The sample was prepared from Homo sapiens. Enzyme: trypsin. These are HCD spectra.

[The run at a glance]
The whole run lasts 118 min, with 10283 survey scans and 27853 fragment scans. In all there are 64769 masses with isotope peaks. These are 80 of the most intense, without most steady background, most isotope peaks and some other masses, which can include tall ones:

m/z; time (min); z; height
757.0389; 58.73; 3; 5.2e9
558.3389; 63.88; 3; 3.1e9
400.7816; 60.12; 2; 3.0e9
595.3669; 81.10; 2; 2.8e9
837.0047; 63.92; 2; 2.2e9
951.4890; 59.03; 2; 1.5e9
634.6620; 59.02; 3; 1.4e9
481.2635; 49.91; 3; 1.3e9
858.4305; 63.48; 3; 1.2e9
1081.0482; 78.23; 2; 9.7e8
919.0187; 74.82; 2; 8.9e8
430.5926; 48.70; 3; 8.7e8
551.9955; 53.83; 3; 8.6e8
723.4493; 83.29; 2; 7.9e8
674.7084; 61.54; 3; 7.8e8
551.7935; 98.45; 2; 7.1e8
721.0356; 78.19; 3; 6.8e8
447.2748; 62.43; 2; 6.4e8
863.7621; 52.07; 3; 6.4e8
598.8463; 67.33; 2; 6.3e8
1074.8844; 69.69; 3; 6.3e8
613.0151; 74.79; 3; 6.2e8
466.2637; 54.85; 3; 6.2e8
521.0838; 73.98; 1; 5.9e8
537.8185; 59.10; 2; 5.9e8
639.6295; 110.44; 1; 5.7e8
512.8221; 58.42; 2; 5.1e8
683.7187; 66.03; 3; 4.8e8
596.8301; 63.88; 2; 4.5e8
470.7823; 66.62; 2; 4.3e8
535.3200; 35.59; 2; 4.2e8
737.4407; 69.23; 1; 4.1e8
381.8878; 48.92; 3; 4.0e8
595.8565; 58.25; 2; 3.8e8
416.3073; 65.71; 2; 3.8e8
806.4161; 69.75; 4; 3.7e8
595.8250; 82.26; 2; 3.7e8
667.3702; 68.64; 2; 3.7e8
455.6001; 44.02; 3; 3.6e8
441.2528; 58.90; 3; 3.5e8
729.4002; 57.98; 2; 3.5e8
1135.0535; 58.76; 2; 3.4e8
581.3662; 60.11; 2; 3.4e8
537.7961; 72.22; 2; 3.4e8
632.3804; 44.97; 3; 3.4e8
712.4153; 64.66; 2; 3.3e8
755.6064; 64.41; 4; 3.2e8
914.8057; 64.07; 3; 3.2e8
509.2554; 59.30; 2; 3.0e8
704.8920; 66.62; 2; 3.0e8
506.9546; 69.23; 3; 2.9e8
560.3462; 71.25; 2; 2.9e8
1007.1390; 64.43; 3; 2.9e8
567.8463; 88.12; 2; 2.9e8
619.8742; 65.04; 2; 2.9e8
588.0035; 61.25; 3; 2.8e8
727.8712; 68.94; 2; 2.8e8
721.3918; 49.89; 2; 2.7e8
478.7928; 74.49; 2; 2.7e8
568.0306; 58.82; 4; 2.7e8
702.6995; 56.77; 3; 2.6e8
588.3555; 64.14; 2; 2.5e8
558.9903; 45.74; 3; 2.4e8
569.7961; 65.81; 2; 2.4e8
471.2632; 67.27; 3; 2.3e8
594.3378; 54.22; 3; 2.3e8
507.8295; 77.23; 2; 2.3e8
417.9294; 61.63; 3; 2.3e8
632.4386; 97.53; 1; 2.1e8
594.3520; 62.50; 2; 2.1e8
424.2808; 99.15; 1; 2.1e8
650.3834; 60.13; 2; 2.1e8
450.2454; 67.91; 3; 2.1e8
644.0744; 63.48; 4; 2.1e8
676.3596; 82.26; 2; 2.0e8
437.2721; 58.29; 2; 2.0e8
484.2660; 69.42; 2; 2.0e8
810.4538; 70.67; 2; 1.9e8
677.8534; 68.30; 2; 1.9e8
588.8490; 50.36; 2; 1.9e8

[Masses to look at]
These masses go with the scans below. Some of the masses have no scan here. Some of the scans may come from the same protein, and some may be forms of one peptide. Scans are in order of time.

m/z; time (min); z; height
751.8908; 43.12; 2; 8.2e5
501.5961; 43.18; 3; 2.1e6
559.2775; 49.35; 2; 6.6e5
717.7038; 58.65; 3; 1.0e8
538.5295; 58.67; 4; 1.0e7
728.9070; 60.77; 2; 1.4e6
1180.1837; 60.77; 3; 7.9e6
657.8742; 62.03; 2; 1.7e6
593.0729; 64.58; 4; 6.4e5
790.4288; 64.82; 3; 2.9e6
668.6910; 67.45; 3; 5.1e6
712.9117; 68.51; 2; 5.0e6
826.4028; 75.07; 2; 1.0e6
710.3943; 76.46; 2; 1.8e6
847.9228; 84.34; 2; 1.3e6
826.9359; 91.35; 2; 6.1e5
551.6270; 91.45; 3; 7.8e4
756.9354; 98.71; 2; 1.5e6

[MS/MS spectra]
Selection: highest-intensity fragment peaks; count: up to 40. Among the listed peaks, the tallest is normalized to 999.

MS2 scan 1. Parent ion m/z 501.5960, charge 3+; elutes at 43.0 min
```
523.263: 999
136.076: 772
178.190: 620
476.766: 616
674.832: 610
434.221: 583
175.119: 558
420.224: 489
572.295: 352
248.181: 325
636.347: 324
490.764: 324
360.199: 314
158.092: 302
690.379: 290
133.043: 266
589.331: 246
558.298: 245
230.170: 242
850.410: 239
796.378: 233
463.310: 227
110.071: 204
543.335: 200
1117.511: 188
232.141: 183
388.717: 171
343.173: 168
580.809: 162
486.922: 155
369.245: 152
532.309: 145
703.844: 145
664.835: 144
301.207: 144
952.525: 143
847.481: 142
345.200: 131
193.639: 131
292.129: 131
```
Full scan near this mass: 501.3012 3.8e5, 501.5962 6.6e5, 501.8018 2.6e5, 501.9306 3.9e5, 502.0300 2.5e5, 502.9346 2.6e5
Matches: {"(+229.16)-RYGTC(+57.02)IYQGR": "99%"}
From: Neutrophil defensin 3 (DEFA3, P59666) (or a close relative)
Peak assignments:
```
523.263: 999 (y4+)
136.076: 772 (imm Y)
178.190: 620 (unknown)
476.766: 616 (unknown)
674.832: 610 (unknown)
434.221: 583 (b5++)
175.119: 558 (y1+)
420.224: 489 (unknown)
572.295: 352 (b7++)
248.181: 325 (unknown)
636.347: 324 (y5+)
490.764: 324 (b6++)
360.199: 314 (y3+)
158.092: 302 (y1-NH3+)
690.379: 290 (b4-NH3+)
133.043: 266 (imm C(cam))
589.331: 246 (b3-NH3+)
558.298: 245 (unknown)
230.170: 242 (intact tag)
850.410: 239 (b5-NH3+)
796.378: 233 (y6+)
463.310: 227 (unknown)
110.071: 204 (unknown)
543.335: 200 (unknown)
1117.511: 188 (y9+)
232.141: 183 (y2+)
388.717: 171 (unknown)
343.173: 168 (y3-NH3+)
580.809: 162 (unknown)
486.922: 155 (unknown)
369.245: 152 (unknown)
532.309: 145 (b2-NH3+)
703.844: 145 (unknown)
664.835: 144 (b9++)
301.207: 144 (unknown)
952.525: 143 (unknown)
847.481: 142 (unknown)
345.200: 131 (b4-H2O++)
193.639: 131 (b1++)
292.129: 131 (internal YQ)
```

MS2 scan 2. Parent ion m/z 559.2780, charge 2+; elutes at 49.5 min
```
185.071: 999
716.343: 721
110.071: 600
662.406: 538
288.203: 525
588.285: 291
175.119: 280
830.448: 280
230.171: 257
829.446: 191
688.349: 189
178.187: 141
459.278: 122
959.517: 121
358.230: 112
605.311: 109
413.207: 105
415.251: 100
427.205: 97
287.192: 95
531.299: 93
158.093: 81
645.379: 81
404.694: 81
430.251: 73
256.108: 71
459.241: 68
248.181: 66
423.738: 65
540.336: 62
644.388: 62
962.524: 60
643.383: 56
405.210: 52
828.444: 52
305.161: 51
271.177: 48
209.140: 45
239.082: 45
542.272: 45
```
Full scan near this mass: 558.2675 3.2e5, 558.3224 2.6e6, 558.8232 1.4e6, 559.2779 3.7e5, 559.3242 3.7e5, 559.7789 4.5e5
Matches: {"(+229.16)-DNEQHVF": "85%"}
From: Complement factor B (CFB, P00751)
Peak assignments:
```
185.071: 999 (unknown)
716.343: 721 (b4+)
110.071: 600 (imm H)
662.406: 538 (unknown)
288.203: 525 (unknown)
588.285: 291 (b3+)
175.119: 280 (unknown)
830.448: 280 (unknown)
230.171: 257 (intact tag)
829.446: 191 (unknown)
688.349: 189 (a4+)
178.187: 141 (unknown)
459.278: 122 (unknown)
959.517: 121 (unknown)
358.230: 112 (unknown)
605.311: 109 (unknown)
413.207: 105 (unknown)
415.251: 100 (unknown)
427.205: 97 (b5++)
287.192: 95 (unknown)
531.299: 93 (unknown)
158.093: 81 (unknown)
645.379: 81 (unknown)
404.694: 81 (unknown)
430.251: 73 (unknown)
256.108: 71 (unknown)
459.241: 68 (b2+)
248.181: 66 (unknown)
423.738: 65 (unknown)
540.336: 62 (unknown)
644.388: 62 (unknown)
962.524: 60 (unknown)
643.383: 56 (unknown)
405.210: 52 (unknown)
828.444: 52 (unknown)
305.161: 51 (unknown)
271.177: 48 (unknown)
209.140: 45 (unknown)
239.082: 45 (unknown)
542.272: 45 (unknown)
```

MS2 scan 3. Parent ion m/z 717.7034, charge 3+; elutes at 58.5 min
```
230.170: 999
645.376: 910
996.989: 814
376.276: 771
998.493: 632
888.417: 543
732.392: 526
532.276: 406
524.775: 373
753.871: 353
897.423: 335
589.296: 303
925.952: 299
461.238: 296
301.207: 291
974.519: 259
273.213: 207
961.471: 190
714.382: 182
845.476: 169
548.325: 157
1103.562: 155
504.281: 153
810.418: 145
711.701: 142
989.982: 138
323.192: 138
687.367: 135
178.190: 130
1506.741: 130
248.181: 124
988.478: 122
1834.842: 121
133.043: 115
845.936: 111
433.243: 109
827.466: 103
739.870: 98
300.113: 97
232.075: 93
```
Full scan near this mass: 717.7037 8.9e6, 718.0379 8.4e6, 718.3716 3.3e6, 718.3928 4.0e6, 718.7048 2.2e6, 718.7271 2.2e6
Matches: {"(+229.16)-AC(+57.02)ALSIEESC(+57.02)RPGDK(+229.16)": "99%"}
From: Succinate dehydrogenase [ubiquinone] flavoprotein subunit, mitochondrial (SDHA, P31040)
Peak assignments:
```
230.170: 999 (intact tag)
645.376: 910 (y4+)
996.989: 814 (unknown)
376.276: 771 (y1+)
998.493: 632 (unknown)
888.417: 543 (b14++)
732.392: 526 (b5+)
532.276: 406 (b3+)
524.775: 373 (y7++)
753.871: 353 (b11++)
897.423: 335 (unknown)
589.296: 303 (y8++)
925.952: 299 (y14++)
461.238: 296 (b2+)
301.207: 291 (b1+)
974.519: 259 (b7+)
273.213: 207 (a1+)
961.471: 190 (unknown)
714.382: 182 (b5-H2O+)
845.476: 169 (b6+)
548.325: 157 (y3+)
1103.562: 155 (b8+)
504.281: 153 (a3+)
810.418: 145 (y12++)
711.701: 142 (precursor-H2O+++)
989.982: 138 (unknown)
323.192: 138 (y4++)
687.367: 135 (unknown)
178.190: 130 (unknown)
1506.741: 130 (unknown)
248.181: 124 (unknown)
988.478: 122 (unknown)
1834.842: 121 (unknown)
133.043: 115 (imm C(cam))
845.936: 111 (y13++)
433.243: 109 (a2+)
827.466: 103 (b6-H2O+)
739.870: 98 (unknown)
300.113: 97 (unknown)
232.075: 93 (internal C(+57.02)A)
```

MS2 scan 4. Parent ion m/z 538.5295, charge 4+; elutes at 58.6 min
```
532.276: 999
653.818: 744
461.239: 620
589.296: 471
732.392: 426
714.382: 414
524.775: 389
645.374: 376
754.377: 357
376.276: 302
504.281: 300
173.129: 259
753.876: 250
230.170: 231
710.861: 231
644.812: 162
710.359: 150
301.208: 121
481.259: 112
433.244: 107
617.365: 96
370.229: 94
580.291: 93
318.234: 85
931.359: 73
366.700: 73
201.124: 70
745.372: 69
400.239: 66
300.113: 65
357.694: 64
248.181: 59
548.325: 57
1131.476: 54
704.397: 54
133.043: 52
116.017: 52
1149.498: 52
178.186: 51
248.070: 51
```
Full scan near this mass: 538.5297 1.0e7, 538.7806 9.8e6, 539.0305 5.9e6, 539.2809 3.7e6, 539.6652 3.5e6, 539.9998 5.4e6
Same neutral mass as scan 3, in a different charge state and at about the same time. Shared peaks include scan 3's b2+, b3+, b5+, y1+, y3+, y4+, y7++ and y8++.
Matches: {"(+229.16)-AC(+57.02)ALSIEESC(+57.02)RPGDK(+229.16)": "99%"}
From: Succinate dehydrogenase [ubiquinone] flavoprotein subunit, mitochondrial (SDHA, P31040)
Peak assignments:
```
532.276: 999 (b3+)
653.818: 744 (y9++)
461.239: 620 (b2+)
589.296: 471 (y8++)
732.392: 426 (b5+)
714.382: 414 (b5-H2O+)
524.775: 389 (y7++)
645.374: 376 (y4+)
754.377: 357 (unknown)
376.276: 302 (y1+)
504.281: 300 (a3+)
173.129: 259 (internal LS-CO)
753.876: 250 (unknown)
230.170: 231 (intact tag)
710.861: 231 (y10++ iso1)
644.812: 162 (y9-H2O++)
710.359: 150 (y10++)
301.208: 121 (b1+)
481.259: 112 (y6++)
433.244: 107 (a2+)
617.365: 96 (unknown)
370.229: 94 (unknown)
580.291: 93 (y8-H2O++)
318.234: 85 (unknown)
931.359: 73 (unknown)
366.700: 73 (unknown)
201.124: 70 (internal LS)
745.372: 69 (unknown)
400.239: 66 (unknown)
300.113: 65 (unknown)
357.694: 64 (unknown)
248.181: 59 (unknown)
548.325: 57 (y3+)
1131.476: 54 (unknown)
704.397: 54 (a5+)
133.043: 52 (imm C(cam))
116.017: 52 (unknown)
1149.498: 52 (unknown)
178.186: 51 (unknown)
248.070: 51 (internal SC(+57.02))
```

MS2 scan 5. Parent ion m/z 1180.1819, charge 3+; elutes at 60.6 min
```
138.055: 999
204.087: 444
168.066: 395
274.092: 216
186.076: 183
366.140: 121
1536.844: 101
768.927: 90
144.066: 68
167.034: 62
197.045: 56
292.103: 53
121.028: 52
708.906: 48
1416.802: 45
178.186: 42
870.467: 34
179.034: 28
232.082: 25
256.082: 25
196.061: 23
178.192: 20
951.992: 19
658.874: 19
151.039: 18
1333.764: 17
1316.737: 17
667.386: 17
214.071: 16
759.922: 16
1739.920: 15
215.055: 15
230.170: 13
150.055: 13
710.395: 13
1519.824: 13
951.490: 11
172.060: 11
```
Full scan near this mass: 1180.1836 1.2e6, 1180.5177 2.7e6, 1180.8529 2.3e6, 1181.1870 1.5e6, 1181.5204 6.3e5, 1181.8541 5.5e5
Matches: no peptide assigned

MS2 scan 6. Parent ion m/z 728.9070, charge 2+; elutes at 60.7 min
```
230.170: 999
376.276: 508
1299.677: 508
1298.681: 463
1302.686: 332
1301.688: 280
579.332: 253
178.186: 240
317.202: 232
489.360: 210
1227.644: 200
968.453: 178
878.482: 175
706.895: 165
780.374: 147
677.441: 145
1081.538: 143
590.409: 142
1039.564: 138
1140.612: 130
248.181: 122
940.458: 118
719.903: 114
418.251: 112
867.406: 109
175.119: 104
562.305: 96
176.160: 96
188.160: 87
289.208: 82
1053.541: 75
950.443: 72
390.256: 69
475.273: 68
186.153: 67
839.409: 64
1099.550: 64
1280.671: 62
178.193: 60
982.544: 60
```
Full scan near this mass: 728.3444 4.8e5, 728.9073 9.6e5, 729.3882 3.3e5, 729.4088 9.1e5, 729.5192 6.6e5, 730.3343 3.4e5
Matches: {"(+229.16)-STGSW(+31.99)STLK(+229.16)": "90%"}
From: Complement factor B (CFB, P00751)
Peak assignments:
```
230.170: 999 (intact tag)
376.276: 508 (y1+)
1299.677: 508 (unknown)
1298.681: 463 (unknown)
1302.686: 332 (unknown)
1301.688: 280 (unknown)
579.332: 253 (unknown)
178.186: 240 (unknown)
317.202: 232 (b1+)
489.360: 210 (y2+)
1227.644: 200 (unknown)
968.453: 178 (b7+)
878.482: 175 (y5-NH3+)
706.895: 165 (unknown)
780.374: 147 (b5+)
677.441: 145 (y4+)
1081.538: 143 (b8+)
590.409: 142 (y3+)
1039.564: 138 (y7+)
1140.612: 130 (y8+)
248.181: 122 (unknown)
940.458: 118 (a7+)
719.903: 114 (precursor-H2O++)
418.251: 112 (b2+)
867.406: 109 (b6+)
175.119: 104 (unknown)
562.305: 96 (b4+)
176.160: 96 (unknown)
188.160: 87 (unknown)
289.208: 82 (a1+)
1053.541: 75 (a8+)
950.443: 72 (b7-H2O+)
390.256: 69 (a2+)
475.273: 68 (b3+)
186.153: 67 (unknown)
839.409: 64 (a6+)
1099.550: 64 (unknown)
1280.671: 62 (unknown)
178.193: 60 (unknown)
982.544: 60 (y6+)
```

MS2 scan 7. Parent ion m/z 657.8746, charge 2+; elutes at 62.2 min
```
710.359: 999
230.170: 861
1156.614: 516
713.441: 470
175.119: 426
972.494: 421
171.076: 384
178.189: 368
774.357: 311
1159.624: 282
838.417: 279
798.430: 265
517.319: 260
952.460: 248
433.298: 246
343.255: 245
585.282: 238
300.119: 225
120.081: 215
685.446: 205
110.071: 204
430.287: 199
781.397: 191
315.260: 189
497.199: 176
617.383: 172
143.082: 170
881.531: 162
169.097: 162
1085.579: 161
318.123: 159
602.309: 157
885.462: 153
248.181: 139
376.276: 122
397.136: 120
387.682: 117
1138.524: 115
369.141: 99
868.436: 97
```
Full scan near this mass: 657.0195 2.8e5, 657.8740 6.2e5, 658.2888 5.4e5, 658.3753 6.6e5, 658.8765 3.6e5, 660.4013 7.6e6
Matches: {"(+229.16)-LSSPVPAVC(+57.02)R": "99%"}
From: Ribonuclease H2 subunit A (RNASEH2A, O75792)
Peak assignments:
```
710.359: 999 (unknown)
230.170: 861 (intact tag)
1156.614: 516 (unknown)
713.441: 470 (b5+)
175.119: 426 (y1+)
972.494: 421 (y9+)
171.076: 384 (unknown)
178.189: 368 (unknown)
774.357: 311 (unknown)
1159.624: 282 (unknown)
838.417: 279 (unknown)
798.430: 265 (y7+)
517.319: 260 (b3+)
952.460: 248 (unknown)
433.298: 246 (unknown)
343.255: 245 (b1+)
585.282: 238 (y5-NH3+)
300.119: 225 (unknown)
120.081: 215 (unknown)
685.446: 205 (a5+)
110.071: 204 (unknown)
430.287: 199 (b2+)
781.397: 191 (y7-NH3+)
315.260: 189 (a1+)
497.199: 176 (unknown)
617.383: 172 (unknown)
143.082: 170 (unknown)
881.531: 162 (b7+)
169.097: 162 (unknown)
1085.579: 161 (unknown)
318.123: 159 (y2-NH3+)
602.309: 157 (y5+)
885.462: 153 (y8+)
248.181: 139 (unknown)
376.276: 122 (unknown)
397.136: 120 (unknown)
387.682: 117 (unknown)
1138.524: 115 (unknown)
369.141: 99 (unknown)
868.436: 97 (y8-NH3+)
```

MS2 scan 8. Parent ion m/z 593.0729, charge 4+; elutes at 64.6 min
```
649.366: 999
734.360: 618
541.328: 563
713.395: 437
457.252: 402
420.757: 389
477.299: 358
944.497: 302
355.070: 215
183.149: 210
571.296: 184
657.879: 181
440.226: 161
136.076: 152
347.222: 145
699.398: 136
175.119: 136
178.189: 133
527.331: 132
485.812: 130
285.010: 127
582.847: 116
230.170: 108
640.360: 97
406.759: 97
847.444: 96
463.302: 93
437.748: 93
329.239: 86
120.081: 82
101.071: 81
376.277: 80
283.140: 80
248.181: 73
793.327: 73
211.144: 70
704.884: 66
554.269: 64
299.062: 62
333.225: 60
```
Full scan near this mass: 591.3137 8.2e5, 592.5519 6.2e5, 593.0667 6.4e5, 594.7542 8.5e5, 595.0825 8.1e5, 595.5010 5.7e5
Matches: {"(+229.16)-RGHLFLQTDQPIYNPGQR": "99%"}
From: Complement C4-A (C4A, P0C0L4) (or a close relative)
Peak assignments:
```
649.366: 999 (b9++)
734.360: 618 (y6+)
541.328: 563 (b7++)
713.395: 437 (b10++)
457.252: 402 (y4+)
420.757: 389 (b5++)
477.299: 358 (b6++)
944.497: 302 (y8+)
355.070: 215 (unknown)
183.149: 210 (internal PI-CO)
571.296: 184 (y5+)
657.879: 181 (unknown)
440.226: 161 (y4-NH3+)
136.076: 152 (imm Y)
347.222: 145 (b4++)
699.398: 136 (unknown)
175.119: 136 (y1+)
178.189: 133 (unknown)
527.331: 132 (unknown)
485.812: 130 (unknown)
285.010: 127 (unknown)
582.847: 116 (b8-H2O++)
230.170: 108 (intact tag)
640.360: 97 (b9-H2O++)
406.759: 97 (unknown)
847.444: 96 (y7+)
463.302: 93 (unknown)
437.748: 93 (unknown)
329.239: 86 (unknown)
120.081: 82 (imm F)
101.071: 81 (imm Q)
376.277: 80 (unknown)
283.140: 80 (internal PGQ)
248.181: 73 (unknown)
793.327: 73 (unknown)
211.144: 70 (internal PI)
704.884: 66 (b10-NH3++)
554.269: 64 (y5-NH3+)
299.062: 62 (unknown)
333.225: 60 (unknown)
```

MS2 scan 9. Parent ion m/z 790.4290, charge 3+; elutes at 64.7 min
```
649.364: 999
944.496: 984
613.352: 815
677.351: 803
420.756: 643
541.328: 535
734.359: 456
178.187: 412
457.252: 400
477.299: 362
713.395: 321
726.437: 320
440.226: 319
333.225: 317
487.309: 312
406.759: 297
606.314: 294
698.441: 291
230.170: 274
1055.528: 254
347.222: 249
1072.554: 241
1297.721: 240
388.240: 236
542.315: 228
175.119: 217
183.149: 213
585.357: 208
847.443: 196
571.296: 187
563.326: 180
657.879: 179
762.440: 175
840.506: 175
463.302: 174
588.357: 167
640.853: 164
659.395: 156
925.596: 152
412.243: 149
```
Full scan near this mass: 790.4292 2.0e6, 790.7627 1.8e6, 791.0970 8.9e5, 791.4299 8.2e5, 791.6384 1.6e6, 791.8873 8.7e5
Same neutral mass as scan 8, at another charge and at about the same time. The peaks in common include that scan's b9++, b10++, y1+, y4+, y5+, y6+, y7+ and y8+.
Matches: {"(+229.16)-RGHLFLQTDQPIYNPGQR": "99%"}
From: Complement C4-A (C4A, P0C0L4) (or a close relative)
Peak assignments:
```
649.364: 999 (b9++)
944.496: 984 (y8+)
613.352: 815 (unknown)
677.351: 803 (unknown)
420.756: 643 (b5++)
541.328: 535 (b7++)
734.359: 456 (y6+)
178.187: 412 (unknown)
457.252: 400 (y4+)
477.299: 362 (b6++)
713.395: 321 (b10++)
726.437: 320 (unknown)
440.226: 319 (y4-NH3+)
333.225: 317 (unknown)
487.309: 312 (unknown)
406.759: 297 (unknown)
606.314: 294 (unknown)
698.441: 291 (unknown)
230.170: 274 (intact tag)
1055.528: 254 (y9-NH3+)
347.222: 249 (b4++)
1072.554: 241 (y9+)
1297.721: 240 (b9+)
388.240: 236 (unknown)
542.315: 228 (unknown)
175.119: 217 (y1+)
183.149: 213 (unknown)
585.357: 208 (unknown)
847.443: 196 (y7+)
571.296: 187 (y5+)
563.326: 180 (b3-NH3+)
657.879: 179 (unknown)
762.440: 175 (unknown)
840.506: 175 (b5+)
463.302: 174 (unknown)
588.357: 167 (unknown)
640.853: 164 (b9-NH3++)
659.395: 156 (unknown)
925.596: 152 (unknown)
412.243: 149 (b5-NH3++)
```

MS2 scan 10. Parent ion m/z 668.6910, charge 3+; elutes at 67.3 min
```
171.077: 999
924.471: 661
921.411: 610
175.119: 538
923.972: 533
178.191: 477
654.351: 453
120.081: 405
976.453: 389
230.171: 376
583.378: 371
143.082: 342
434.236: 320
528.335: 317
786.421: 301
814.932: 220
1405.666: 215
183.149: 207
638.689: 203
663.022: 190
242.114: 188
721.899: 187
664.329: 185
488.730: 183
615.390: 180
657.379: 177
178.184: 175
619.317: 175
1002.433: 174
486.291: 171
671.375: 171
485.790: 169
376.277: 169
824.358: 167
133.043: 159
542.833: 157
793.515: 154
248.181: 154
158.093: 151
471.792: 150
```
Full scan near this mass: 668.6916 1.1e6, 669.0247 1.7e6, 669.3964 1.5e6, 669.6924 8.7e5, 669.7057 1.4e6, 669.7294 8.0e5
Matches: {"(+229.16)-TIRPIC(+57.02)LPC(+57.02)TEGTTR": "90%"}
From: Complement factor B (CFB, P00751)
Peak assignments:
```
171.077: 999 (unknown)
924.471: 661 (unknown)
921.411: 610 (y8+)
175.119: 538 (y1+)
923.972: 533 (unknown)
178.191: 477 (unknown)
654.351: 453 (unknown)
120.081: 405 (unknown)
976.453: 389 (unknown)
230.171: 376 (intact tag)
583.378: 371 (b3-NH3+)
143.082: 342 (unknown)
434.236: 320 (y4+)
528.335: 317 (unknown)
786.421: 301 (unknown)
814.932: 220 (unknown)
1405.666: 215 (unknown)
183.149: 207 (unknown)
638.689: 203 (unknown)
663.022: 190 (precursor-NH3+++)
242.114: 188 (unknown)
721.899: 187 (unknown)
664.329: 185 (y6+)
488.730: 183 (unknown)
615.390: 180 (unknown)
657.379: 177 (unknown)
178.184: 175 (unknown)
619.317: 175 (unknown)
1002.433: 174 (unknown)
486.291: 171 (b6++ iso1)
671.375: 171 (unknown)
485.790: 169 (b6++)
376.277: 169 (unknown)
824.358: 167 (y7+)
133.043: 159 (imm C(cam))
542.833: 157 (unknown)
793.515: 154 (b5-NH3+)
248.181: 154 (unknown)
158.093: 151 (y1-NH3+)
471.792: 150 (unknown)
```

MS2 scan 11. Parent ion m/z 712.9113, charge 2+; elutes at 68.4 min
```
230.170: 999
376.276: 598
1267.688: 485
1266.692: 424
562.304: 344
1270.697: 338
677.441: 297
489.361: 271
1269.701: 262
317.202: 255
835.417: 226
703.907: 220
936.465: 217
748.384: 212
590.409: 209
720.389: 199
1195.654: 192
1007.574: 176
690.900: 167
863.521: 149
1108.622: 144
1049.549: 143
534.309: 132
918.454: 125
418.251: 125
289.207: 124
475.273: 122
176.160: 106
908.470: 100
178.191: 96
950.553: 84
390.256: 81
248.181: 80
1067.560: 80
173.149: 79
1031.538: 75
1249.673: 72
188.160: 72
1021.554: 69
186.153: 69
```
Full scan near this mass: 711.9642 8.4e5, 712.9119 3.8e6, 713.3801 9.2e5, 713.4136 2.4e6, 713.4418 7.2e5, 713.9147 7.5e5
Compared with scan 6, this peptide measures about 31.99 Da lighter. The peaks in common include that scan's b1+, b2+, b3+, b4+, y1+, y2+, y3+ and y4+. Moved by the same mass: that scan's b5+ to 748.384, b6+ to 835.417, b7+ to 936.465, b8+ to 1049.549, y6+ to 950.553.
Matches: {"(+229.16)-STGSWSTLK(+229.16)": "99%"}
From: Complement factor B (CFB, P00751)
Peak assignments:
```
230.170: 999 (intact tag)
376.276: 598 (y1+)
1267.688: 485 (unknown)
1266.692: 424 (unknown)
562.304: 344 (b4+)
1270.697: 338 (unknown)
677.441: 297 (y4+)
489.361: 271 (y2+)
1269.701: 262 (unknown)
317.202: 255 (b1+)
835.417: 226 (b6+)
703.907: 220 (precursor-H2O++)
936.465: 217 (b7+)
748.384: 212 (b5+)
590.409: 209 (y3+)
720.389: 199 (a5+)
1195.654: 192 (unknown)
1007.574: 176 (y7+)
690.900: 167 (unknown)
863.521: 149 (y5+)
1108.622: 144 (y8+)
1049.549: 143 (b8+)
534.309: 132 (a4+)
918.454: 125 (b7-H2O+)
418.251: 125 (b2+)
289.207: 124 (a1+)
475.273: 122 (b3+)
176.160: 106 (unknown)
908.470: 100 (a7+)
178.191: 96 (unknown)
950.553: 84 (y6+)
390.256: 81 (a2+)
248.181: 80 (unknown)
1067.560: 80 (unknown)
173.149: 79 (unknown)
1031.538: 75 (b8-H2O+)
1249.673: 72 (unknown)
188.160: 72 (unknown)
1021.554: 69 (a8+)
186.153: 69 (unknown)
```

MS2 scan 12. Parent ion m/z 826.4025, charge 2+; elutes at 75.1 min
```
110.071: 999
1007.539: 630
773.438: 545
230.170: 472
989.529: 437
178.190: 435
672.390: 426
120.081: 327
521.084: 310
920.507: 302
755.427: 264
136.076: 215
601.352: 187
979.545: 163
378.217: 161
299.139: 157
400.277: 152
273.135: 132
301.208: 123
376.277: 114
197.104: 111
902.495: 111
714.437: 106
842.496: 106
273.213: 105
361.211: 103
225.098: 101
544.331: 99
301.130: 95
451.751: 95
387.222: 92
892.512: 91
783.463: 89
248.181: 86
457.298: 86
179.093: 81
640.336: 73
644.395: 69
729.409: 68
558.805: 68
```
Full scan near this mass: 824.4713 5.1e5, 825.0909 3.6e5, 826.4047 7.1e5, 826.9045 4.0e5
Matches: {"(+229.16)-AVGSGATFSHYYY": "99%"}
From: Complement C4-A (C4A, P0C0L4) (or a close relative)
Peak assignments:
```
110.071: 999 (imm H)
1007.539: 630 (b9+)
773.438: 545 (b7+)
230.170: 472 (intact tag)
989.529: 437 (b9-H2O+)
178.190: 435 (unknown)
672.390: 426 (b6+)
120.081: 327 (imm F)
521.084: 310 (unknown)
920.507: 302 (b8+)
755.427: 264 (b7-H2O+)
136.076: 215 (imm Y)
601.352: 187 (b5+)
979.545: 163 (a9+)
378.217: 161 (unknown)
299.139: 157 (unknown)
400.277: 152 (b2+)
273.135: 132 (internal HY-CO)
301.208: 123 (b1+)
376.277: 114 (unknown)
197.104: 111 (internal SH-CO)
902.495: 111 (b8-H2O+)
714.437: 106 (unknown)
842.496: 106 (unknown)
273.213: 105 (a1+)
361.211: 103 (unknown)
225.098: 101 (internal SH)
544.331: 99 (b4+)
301.130: 95 (internal HY)
451.751: 95 (unknown)
387.222: 92 (unknown)
892.512: 91 (a8+)
783.463: 89 (unknown)
248.181: 86 (unknown)
457.298: 86 (b3+)
179.093: 81 (unknown)
640.336: 73 (unknown)
644.395: 69 (a6+)
729.409: 68 (unknown)
558.805: 68 (unknown)
```

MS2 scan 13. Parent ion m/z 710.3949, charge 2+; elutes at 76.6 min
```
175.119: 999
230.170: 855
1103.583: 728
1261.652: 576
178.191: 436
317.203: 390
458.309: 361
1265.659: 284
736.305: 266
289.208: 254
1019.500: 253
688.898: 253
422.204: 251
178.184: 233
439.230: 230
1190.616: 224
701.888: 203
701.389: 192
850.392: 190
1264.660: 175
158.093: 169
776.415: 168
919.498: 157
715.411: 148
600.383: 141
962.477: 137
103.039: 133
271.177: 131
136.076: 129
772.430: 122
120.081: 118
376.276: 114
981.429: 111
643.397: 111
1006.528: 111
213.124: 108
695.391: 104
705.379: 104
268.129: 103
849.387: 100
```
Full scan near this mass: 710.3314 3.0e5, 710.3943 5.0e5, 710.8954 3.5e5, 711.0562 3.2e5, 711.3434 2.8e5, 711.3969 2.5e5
Matches: {"(+229.16)-SPSFGAGEGLLR": "99%"}
From: Rho guanine nucleotide exchange factor 17 (ARHGEF17, Q96PE2)
Peak assignments:
```
175.119: 999 (y1+)
230.170: 855 (intact tag)
1103.583: 728 (y11+)
1261.652: 576 (unknown)
178.191: 436 (unknown)
317.203: 390 (b1+)
458.309: 361 (y4+)
1265.659: 284 (unknown)
736.305: 266 (unknown)
289.208: 254 (a1+)
1019.500: 253 (b9+)
688.898: 253 (unknown)
422.204: 251 (unknown)
178.184: 233 (unknown)
439.230: 230 (unknown)
1190.616: 224 (unknown)
701.888: 203 (precursor-H2O++ iso1)
701.389: 192 (precursor-H2O++)
850.392: 190 (unknown)
1264.660: 175 (unknown)
158.093: 169 (y1-NH3+)
776.415: 168 (b6+)
919.498: 157 (y9+)
715.411: 148 (y7+)
600.383: 141 (unknown)
962.477: 137 (b8+)
103.039: 133 (unknown)
271.177: 131 (y2-NH3+)
136.076: 129 (unknown)
772.430: 122 (y8+)
120.081: 118 (imm F)
376.276: 114 (unknown)
981.429: 111 (unknown)
643.397: 111 (unknown)
1006.528: 111 (y10+)
213.124: 108 (unknown)
695.391: 104 (unknown)
705.379: 104 (b5+)
268.129: 103 (unknown)
849.387: 100 (unknown)
```

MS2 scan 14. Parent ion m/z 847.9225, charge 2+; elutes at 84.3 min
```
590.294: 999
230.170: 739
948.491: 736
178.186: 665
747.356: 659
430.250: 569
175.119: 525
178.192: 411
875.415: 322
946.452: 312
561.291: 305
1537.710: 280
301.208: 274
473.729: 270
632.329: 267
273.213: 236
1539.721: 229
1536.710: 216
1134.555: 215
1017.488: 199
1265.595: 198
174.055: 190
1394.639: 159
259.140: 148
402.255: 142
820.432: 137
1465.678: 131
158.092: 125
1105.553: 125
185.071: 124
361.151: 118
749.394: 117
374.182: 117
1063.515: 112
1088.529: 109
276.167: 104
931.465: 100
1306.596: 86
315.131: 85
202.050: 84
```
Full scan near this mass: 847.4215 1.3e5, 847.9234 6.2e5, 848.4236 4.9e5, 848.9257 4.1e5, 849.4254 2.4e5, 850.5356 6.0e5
Matches: {"(+229.16)-AEMADQASAW(+15.99)LTR": "99%"}
From: Complement C4-A (C4A, P0C0L4)
Peak assignments:
```
590.294: 999 (unknown)
230.170: 739 (intact tag)
948.491: 736 (y8+)
178.186: 665 (unknown)
747.356: 659 (b5+)
430.250: 569 (b2+)
175.119: 525 (y1+)
178.192: 411 (unknown)
875.415: 322 (b6+)
946.452: 312 (b7+)
561.291: 305 (b3+)
1537.710: 280 (unknown)
301.208: 274 (b1+)
473.729: 270 (unknown)
632.329: 267 (b4+)
273.213: 236 (a1+)
1539.721: 229 (unknown)
1536.710: 216 (unknown)
1134.555: 215 (y10+)
1017.488: 199 (unknown)
1265.595: 198 (y11+)
174.055: 190 (unknown)
1394.639: 159 (y12+)
259.140: 148 (y2-NH3+)
402.255: 142 (a2+)
820.432: 137 (y7+)
1465.678: 131 (unknown)
158.092: 125 (y1-NH3+)
1105.553: 125 (unknown)
185.071: 124 (unknown)
361.151: 118 (internal SAW(+15.99))
749.394: 117 (y6+)
374.182: 117 (unknown)
1063.515: 112 (y9+)
1088.529: 109 (unknown)
276.167: 104 (y2+)
931.465: 100 (y8-NH3+)
1306.596: 86 (b10+)
315.131: 85 (internal ADQ)
202.050: 84 (unknown)
```

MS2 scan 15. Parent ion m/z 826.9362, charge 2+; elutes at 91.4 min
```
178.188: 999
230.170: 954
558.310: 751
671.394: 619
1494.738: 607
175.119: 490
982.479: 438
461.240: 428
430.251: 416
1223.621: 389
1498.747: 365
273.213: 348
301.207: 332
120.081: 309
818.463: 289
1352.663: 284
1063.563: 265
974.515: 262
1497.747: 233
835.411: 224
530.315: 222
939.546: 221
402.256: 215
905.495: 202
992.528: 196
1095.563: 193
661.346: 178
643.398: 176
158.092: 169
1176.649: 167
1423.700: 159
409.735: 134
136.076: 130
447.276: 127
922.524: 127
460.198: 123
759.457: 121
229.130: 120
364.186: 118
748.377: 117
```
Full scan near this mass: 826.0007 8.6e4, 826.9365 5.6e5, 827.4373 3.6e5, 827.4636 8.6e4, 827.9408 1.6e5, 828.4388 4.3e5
Matches: {"(+229.16)-AEQLFSSALC(+57.02)AAR": "99%"}
From: Chronophin (PDXP, Q96GD0)
Peak assignments:
```
178.188: 999 (unknown)
230.170: 954 (intact tag)
558.310: 751 (b3+)
671.394: 619 (b4+)
1494.738: 607 (unknown)
175.119: 490 (y1+)
982.479: 438 (y9+)
461.240: 428 (unknown)
430.251: 416 (b2+)
1223.621: 389 (y11+)
1498.747: 365 (unknown)
273.213: 348 (a1+)
301.207: 332 (b1+)
120.081: 309 (imm F)
818.463: 289 (b5+)
1352.663: 284 (y12+)
1063.563: 265 (b8+)
974.515: 262 (b7-H2O+)
1497.747: 233 (unknown)
835.411: 224 (y8+)
530.315: 222 (a3+)
939.546: 221 (unknown)
402.256: 215 (a2+)
905.495: 202 (b6+)
992.528: 196 (b7+)
1095.563: 193 (y10+)
661.346: 178 (y6+)
643.398: 176 (a4+)
158.092: 169 (y1-NH3+)
1176.649: 167 (b9+)
1423.700: 159 (unknown)
409.735: 134 (unknown)
136.076: 130 (unknown)
447.276: 127 (unknown)
922.524: 127 (unknown)
460.198: 123 (y4-NH3+)
759.457: 121 (unknown)
229.130: 120 (y2-NH3+)
364.186: 118 (unknown)
748.377: 117 (y7+)
```

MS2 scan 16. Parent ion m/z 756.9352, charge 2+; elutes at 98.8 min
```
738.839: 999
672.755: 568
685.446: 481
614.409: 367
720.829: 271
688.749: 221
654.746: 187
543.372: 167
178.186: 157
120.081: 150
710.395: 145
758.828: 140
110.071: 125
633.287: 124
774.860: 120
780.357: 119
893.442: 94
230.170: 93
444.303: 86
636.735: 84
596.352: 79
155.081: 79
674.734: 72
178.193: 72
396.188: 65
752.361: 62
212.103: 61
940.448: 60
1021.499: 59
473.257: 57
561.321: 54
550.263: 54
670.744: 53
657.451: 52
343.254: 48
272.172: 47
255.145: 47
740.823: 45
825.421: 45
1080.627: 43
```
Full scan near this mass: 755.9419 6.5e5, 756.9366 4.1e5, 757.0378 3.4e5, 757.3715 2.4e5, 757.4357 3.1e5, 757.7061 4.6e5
Matches: {"(+229.16)-LTVAAPPSGGPGFL": "80%"}
From: Complement C4-A (C4A, P0C0L4) (or a close relative), if the peptide is right
Peak assignments:
```
738.839: 999 (unknown)
672.755: 568 (unknown)
685.446: 481 (b5+)
614.409: 367 (b4+)
720.829: 271 (unknown)
688.749: 221 (unknown)
654.746: 187 (unknown)
543.372: 167 (b3+)
178.186: 157 (unknown)
120.081: 150 (imm F)
710.395: 145 (unknown)
758.828: 140 (unknown)
110.071: 125 (unknown)
633.287: 124 (unknown)
774.860: 120 (unknown)
780.357: 119 (unknown)
893.442: 94 (unknown)
230.170: 93 (intact tag)
444.303: 86 (b2+)
636.735: 84 (unknown)
596.352: 79 (unknown)
155.081: 79 (unknown)
674.734: 72 (unknown)
178.193: 72 (unknown)
396.188: 65 (internal PPSGG)
752.361: 62 (unknown)
212.103: 61 (internal GGP)
940.448: 60 (unknown)
1021.499: 59 (unknown)
473.257: 57 (unknown)
561.321: 54 (unknown)
550.263: 54 (unknown)
670.744: 53 (unknown)
657.451: 52 (a5+)
343.254: 48 (b1+)
272.172: 47 (unknown)
255.145: 47 (unknown)
740.823: 45 (unknown)
825.421: 45 (unknown)
1080.627: 43 (b10+)
```

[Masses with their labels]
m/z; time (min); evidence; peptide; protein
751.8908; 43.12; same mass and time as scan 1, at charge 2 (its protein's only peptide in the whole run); (+229.16)-RYGTC(+57.02)IYQGR; DEFA3 (or a close relative) (rests on one peptide)
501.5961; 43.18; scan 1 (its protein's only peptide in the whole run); (+229.16)-RYGTC(+57.02)IYQGR; DEFA3 (or a close relative) (rests on one peptide)
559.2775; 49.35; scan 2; (+229.16)-DNEQHVF; CFB
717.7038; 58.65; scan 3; (+229.16)-AC(+57.02)ALSIEESC(+57.02)RPGDK(+229.16); SDHA
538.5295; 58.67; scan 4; (+229.16)-AC(+57.02)ALSIEESC(+57.02)RPGDK(+229.16); SDHA
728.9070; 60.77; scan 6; (+229.16)-STGSW(+31.99)STLK(+229.16); CFB
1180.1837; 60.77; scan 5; unlabelled; -
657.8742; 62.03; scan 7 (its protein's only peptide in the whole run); (+229.16)-LSSPVPAVC(+57.02)R; RNASEH2A (rests on one peptide)
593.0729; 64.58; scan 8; (+229.16)-RGHLFLQTDQPIYNPGQR; C4A (or a close relative)
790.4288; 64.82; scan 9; (+229.16)-RGHLFLQTDQPIYNPGQR; C4A (or a close relative)
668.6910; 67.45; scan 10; (+229.16)-TIRPIC(+57.02)LPC(+57.02)TEGTTR; CFB
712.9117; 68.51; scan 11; (+229.16)-STGSWSTLK(+229.16); CFB
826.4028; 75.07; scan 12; (+229.16)-AVGSGATFSHYYY; C4A (or a close relative)
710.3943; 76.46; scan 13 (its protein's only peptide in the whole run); (+229.16)-SPSFGAGEGLLR; ARHGEF17 (rests on one peptide)
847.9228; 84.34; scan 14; (+229.16)-AEMADQASAW(+15.99)LTR; C4A
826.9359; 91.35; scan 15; (+229.16)-AEQLFSSALC(+57.02)AAR; PDXP
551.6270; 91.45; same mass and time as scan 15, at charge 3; (+229.16)-AEQLFSSALC(+57.02)AAR; PDXP
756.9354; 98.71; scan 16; (+229.16)-LTVAAPPSGGPGFL (uncertain); C4A (or a close relative), if the peptide is right

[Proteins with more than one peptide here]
- Scans 2, 6, 10 and 11: 3 peptides of Complement factor B (CFB, P00751). These scans cover residues 78-86, 447-453 and 591-605 of its 764 residues.
- Scans 8, 9, 12 and 14: 3 peptides of Complement C4-A (C4A, P0C0L4). These scans cover residues 138-155, 495-507 and 1279-1291 of its 1744 residues. 2 of the peptides could also come from a close relative. Scan 16 may belong here too.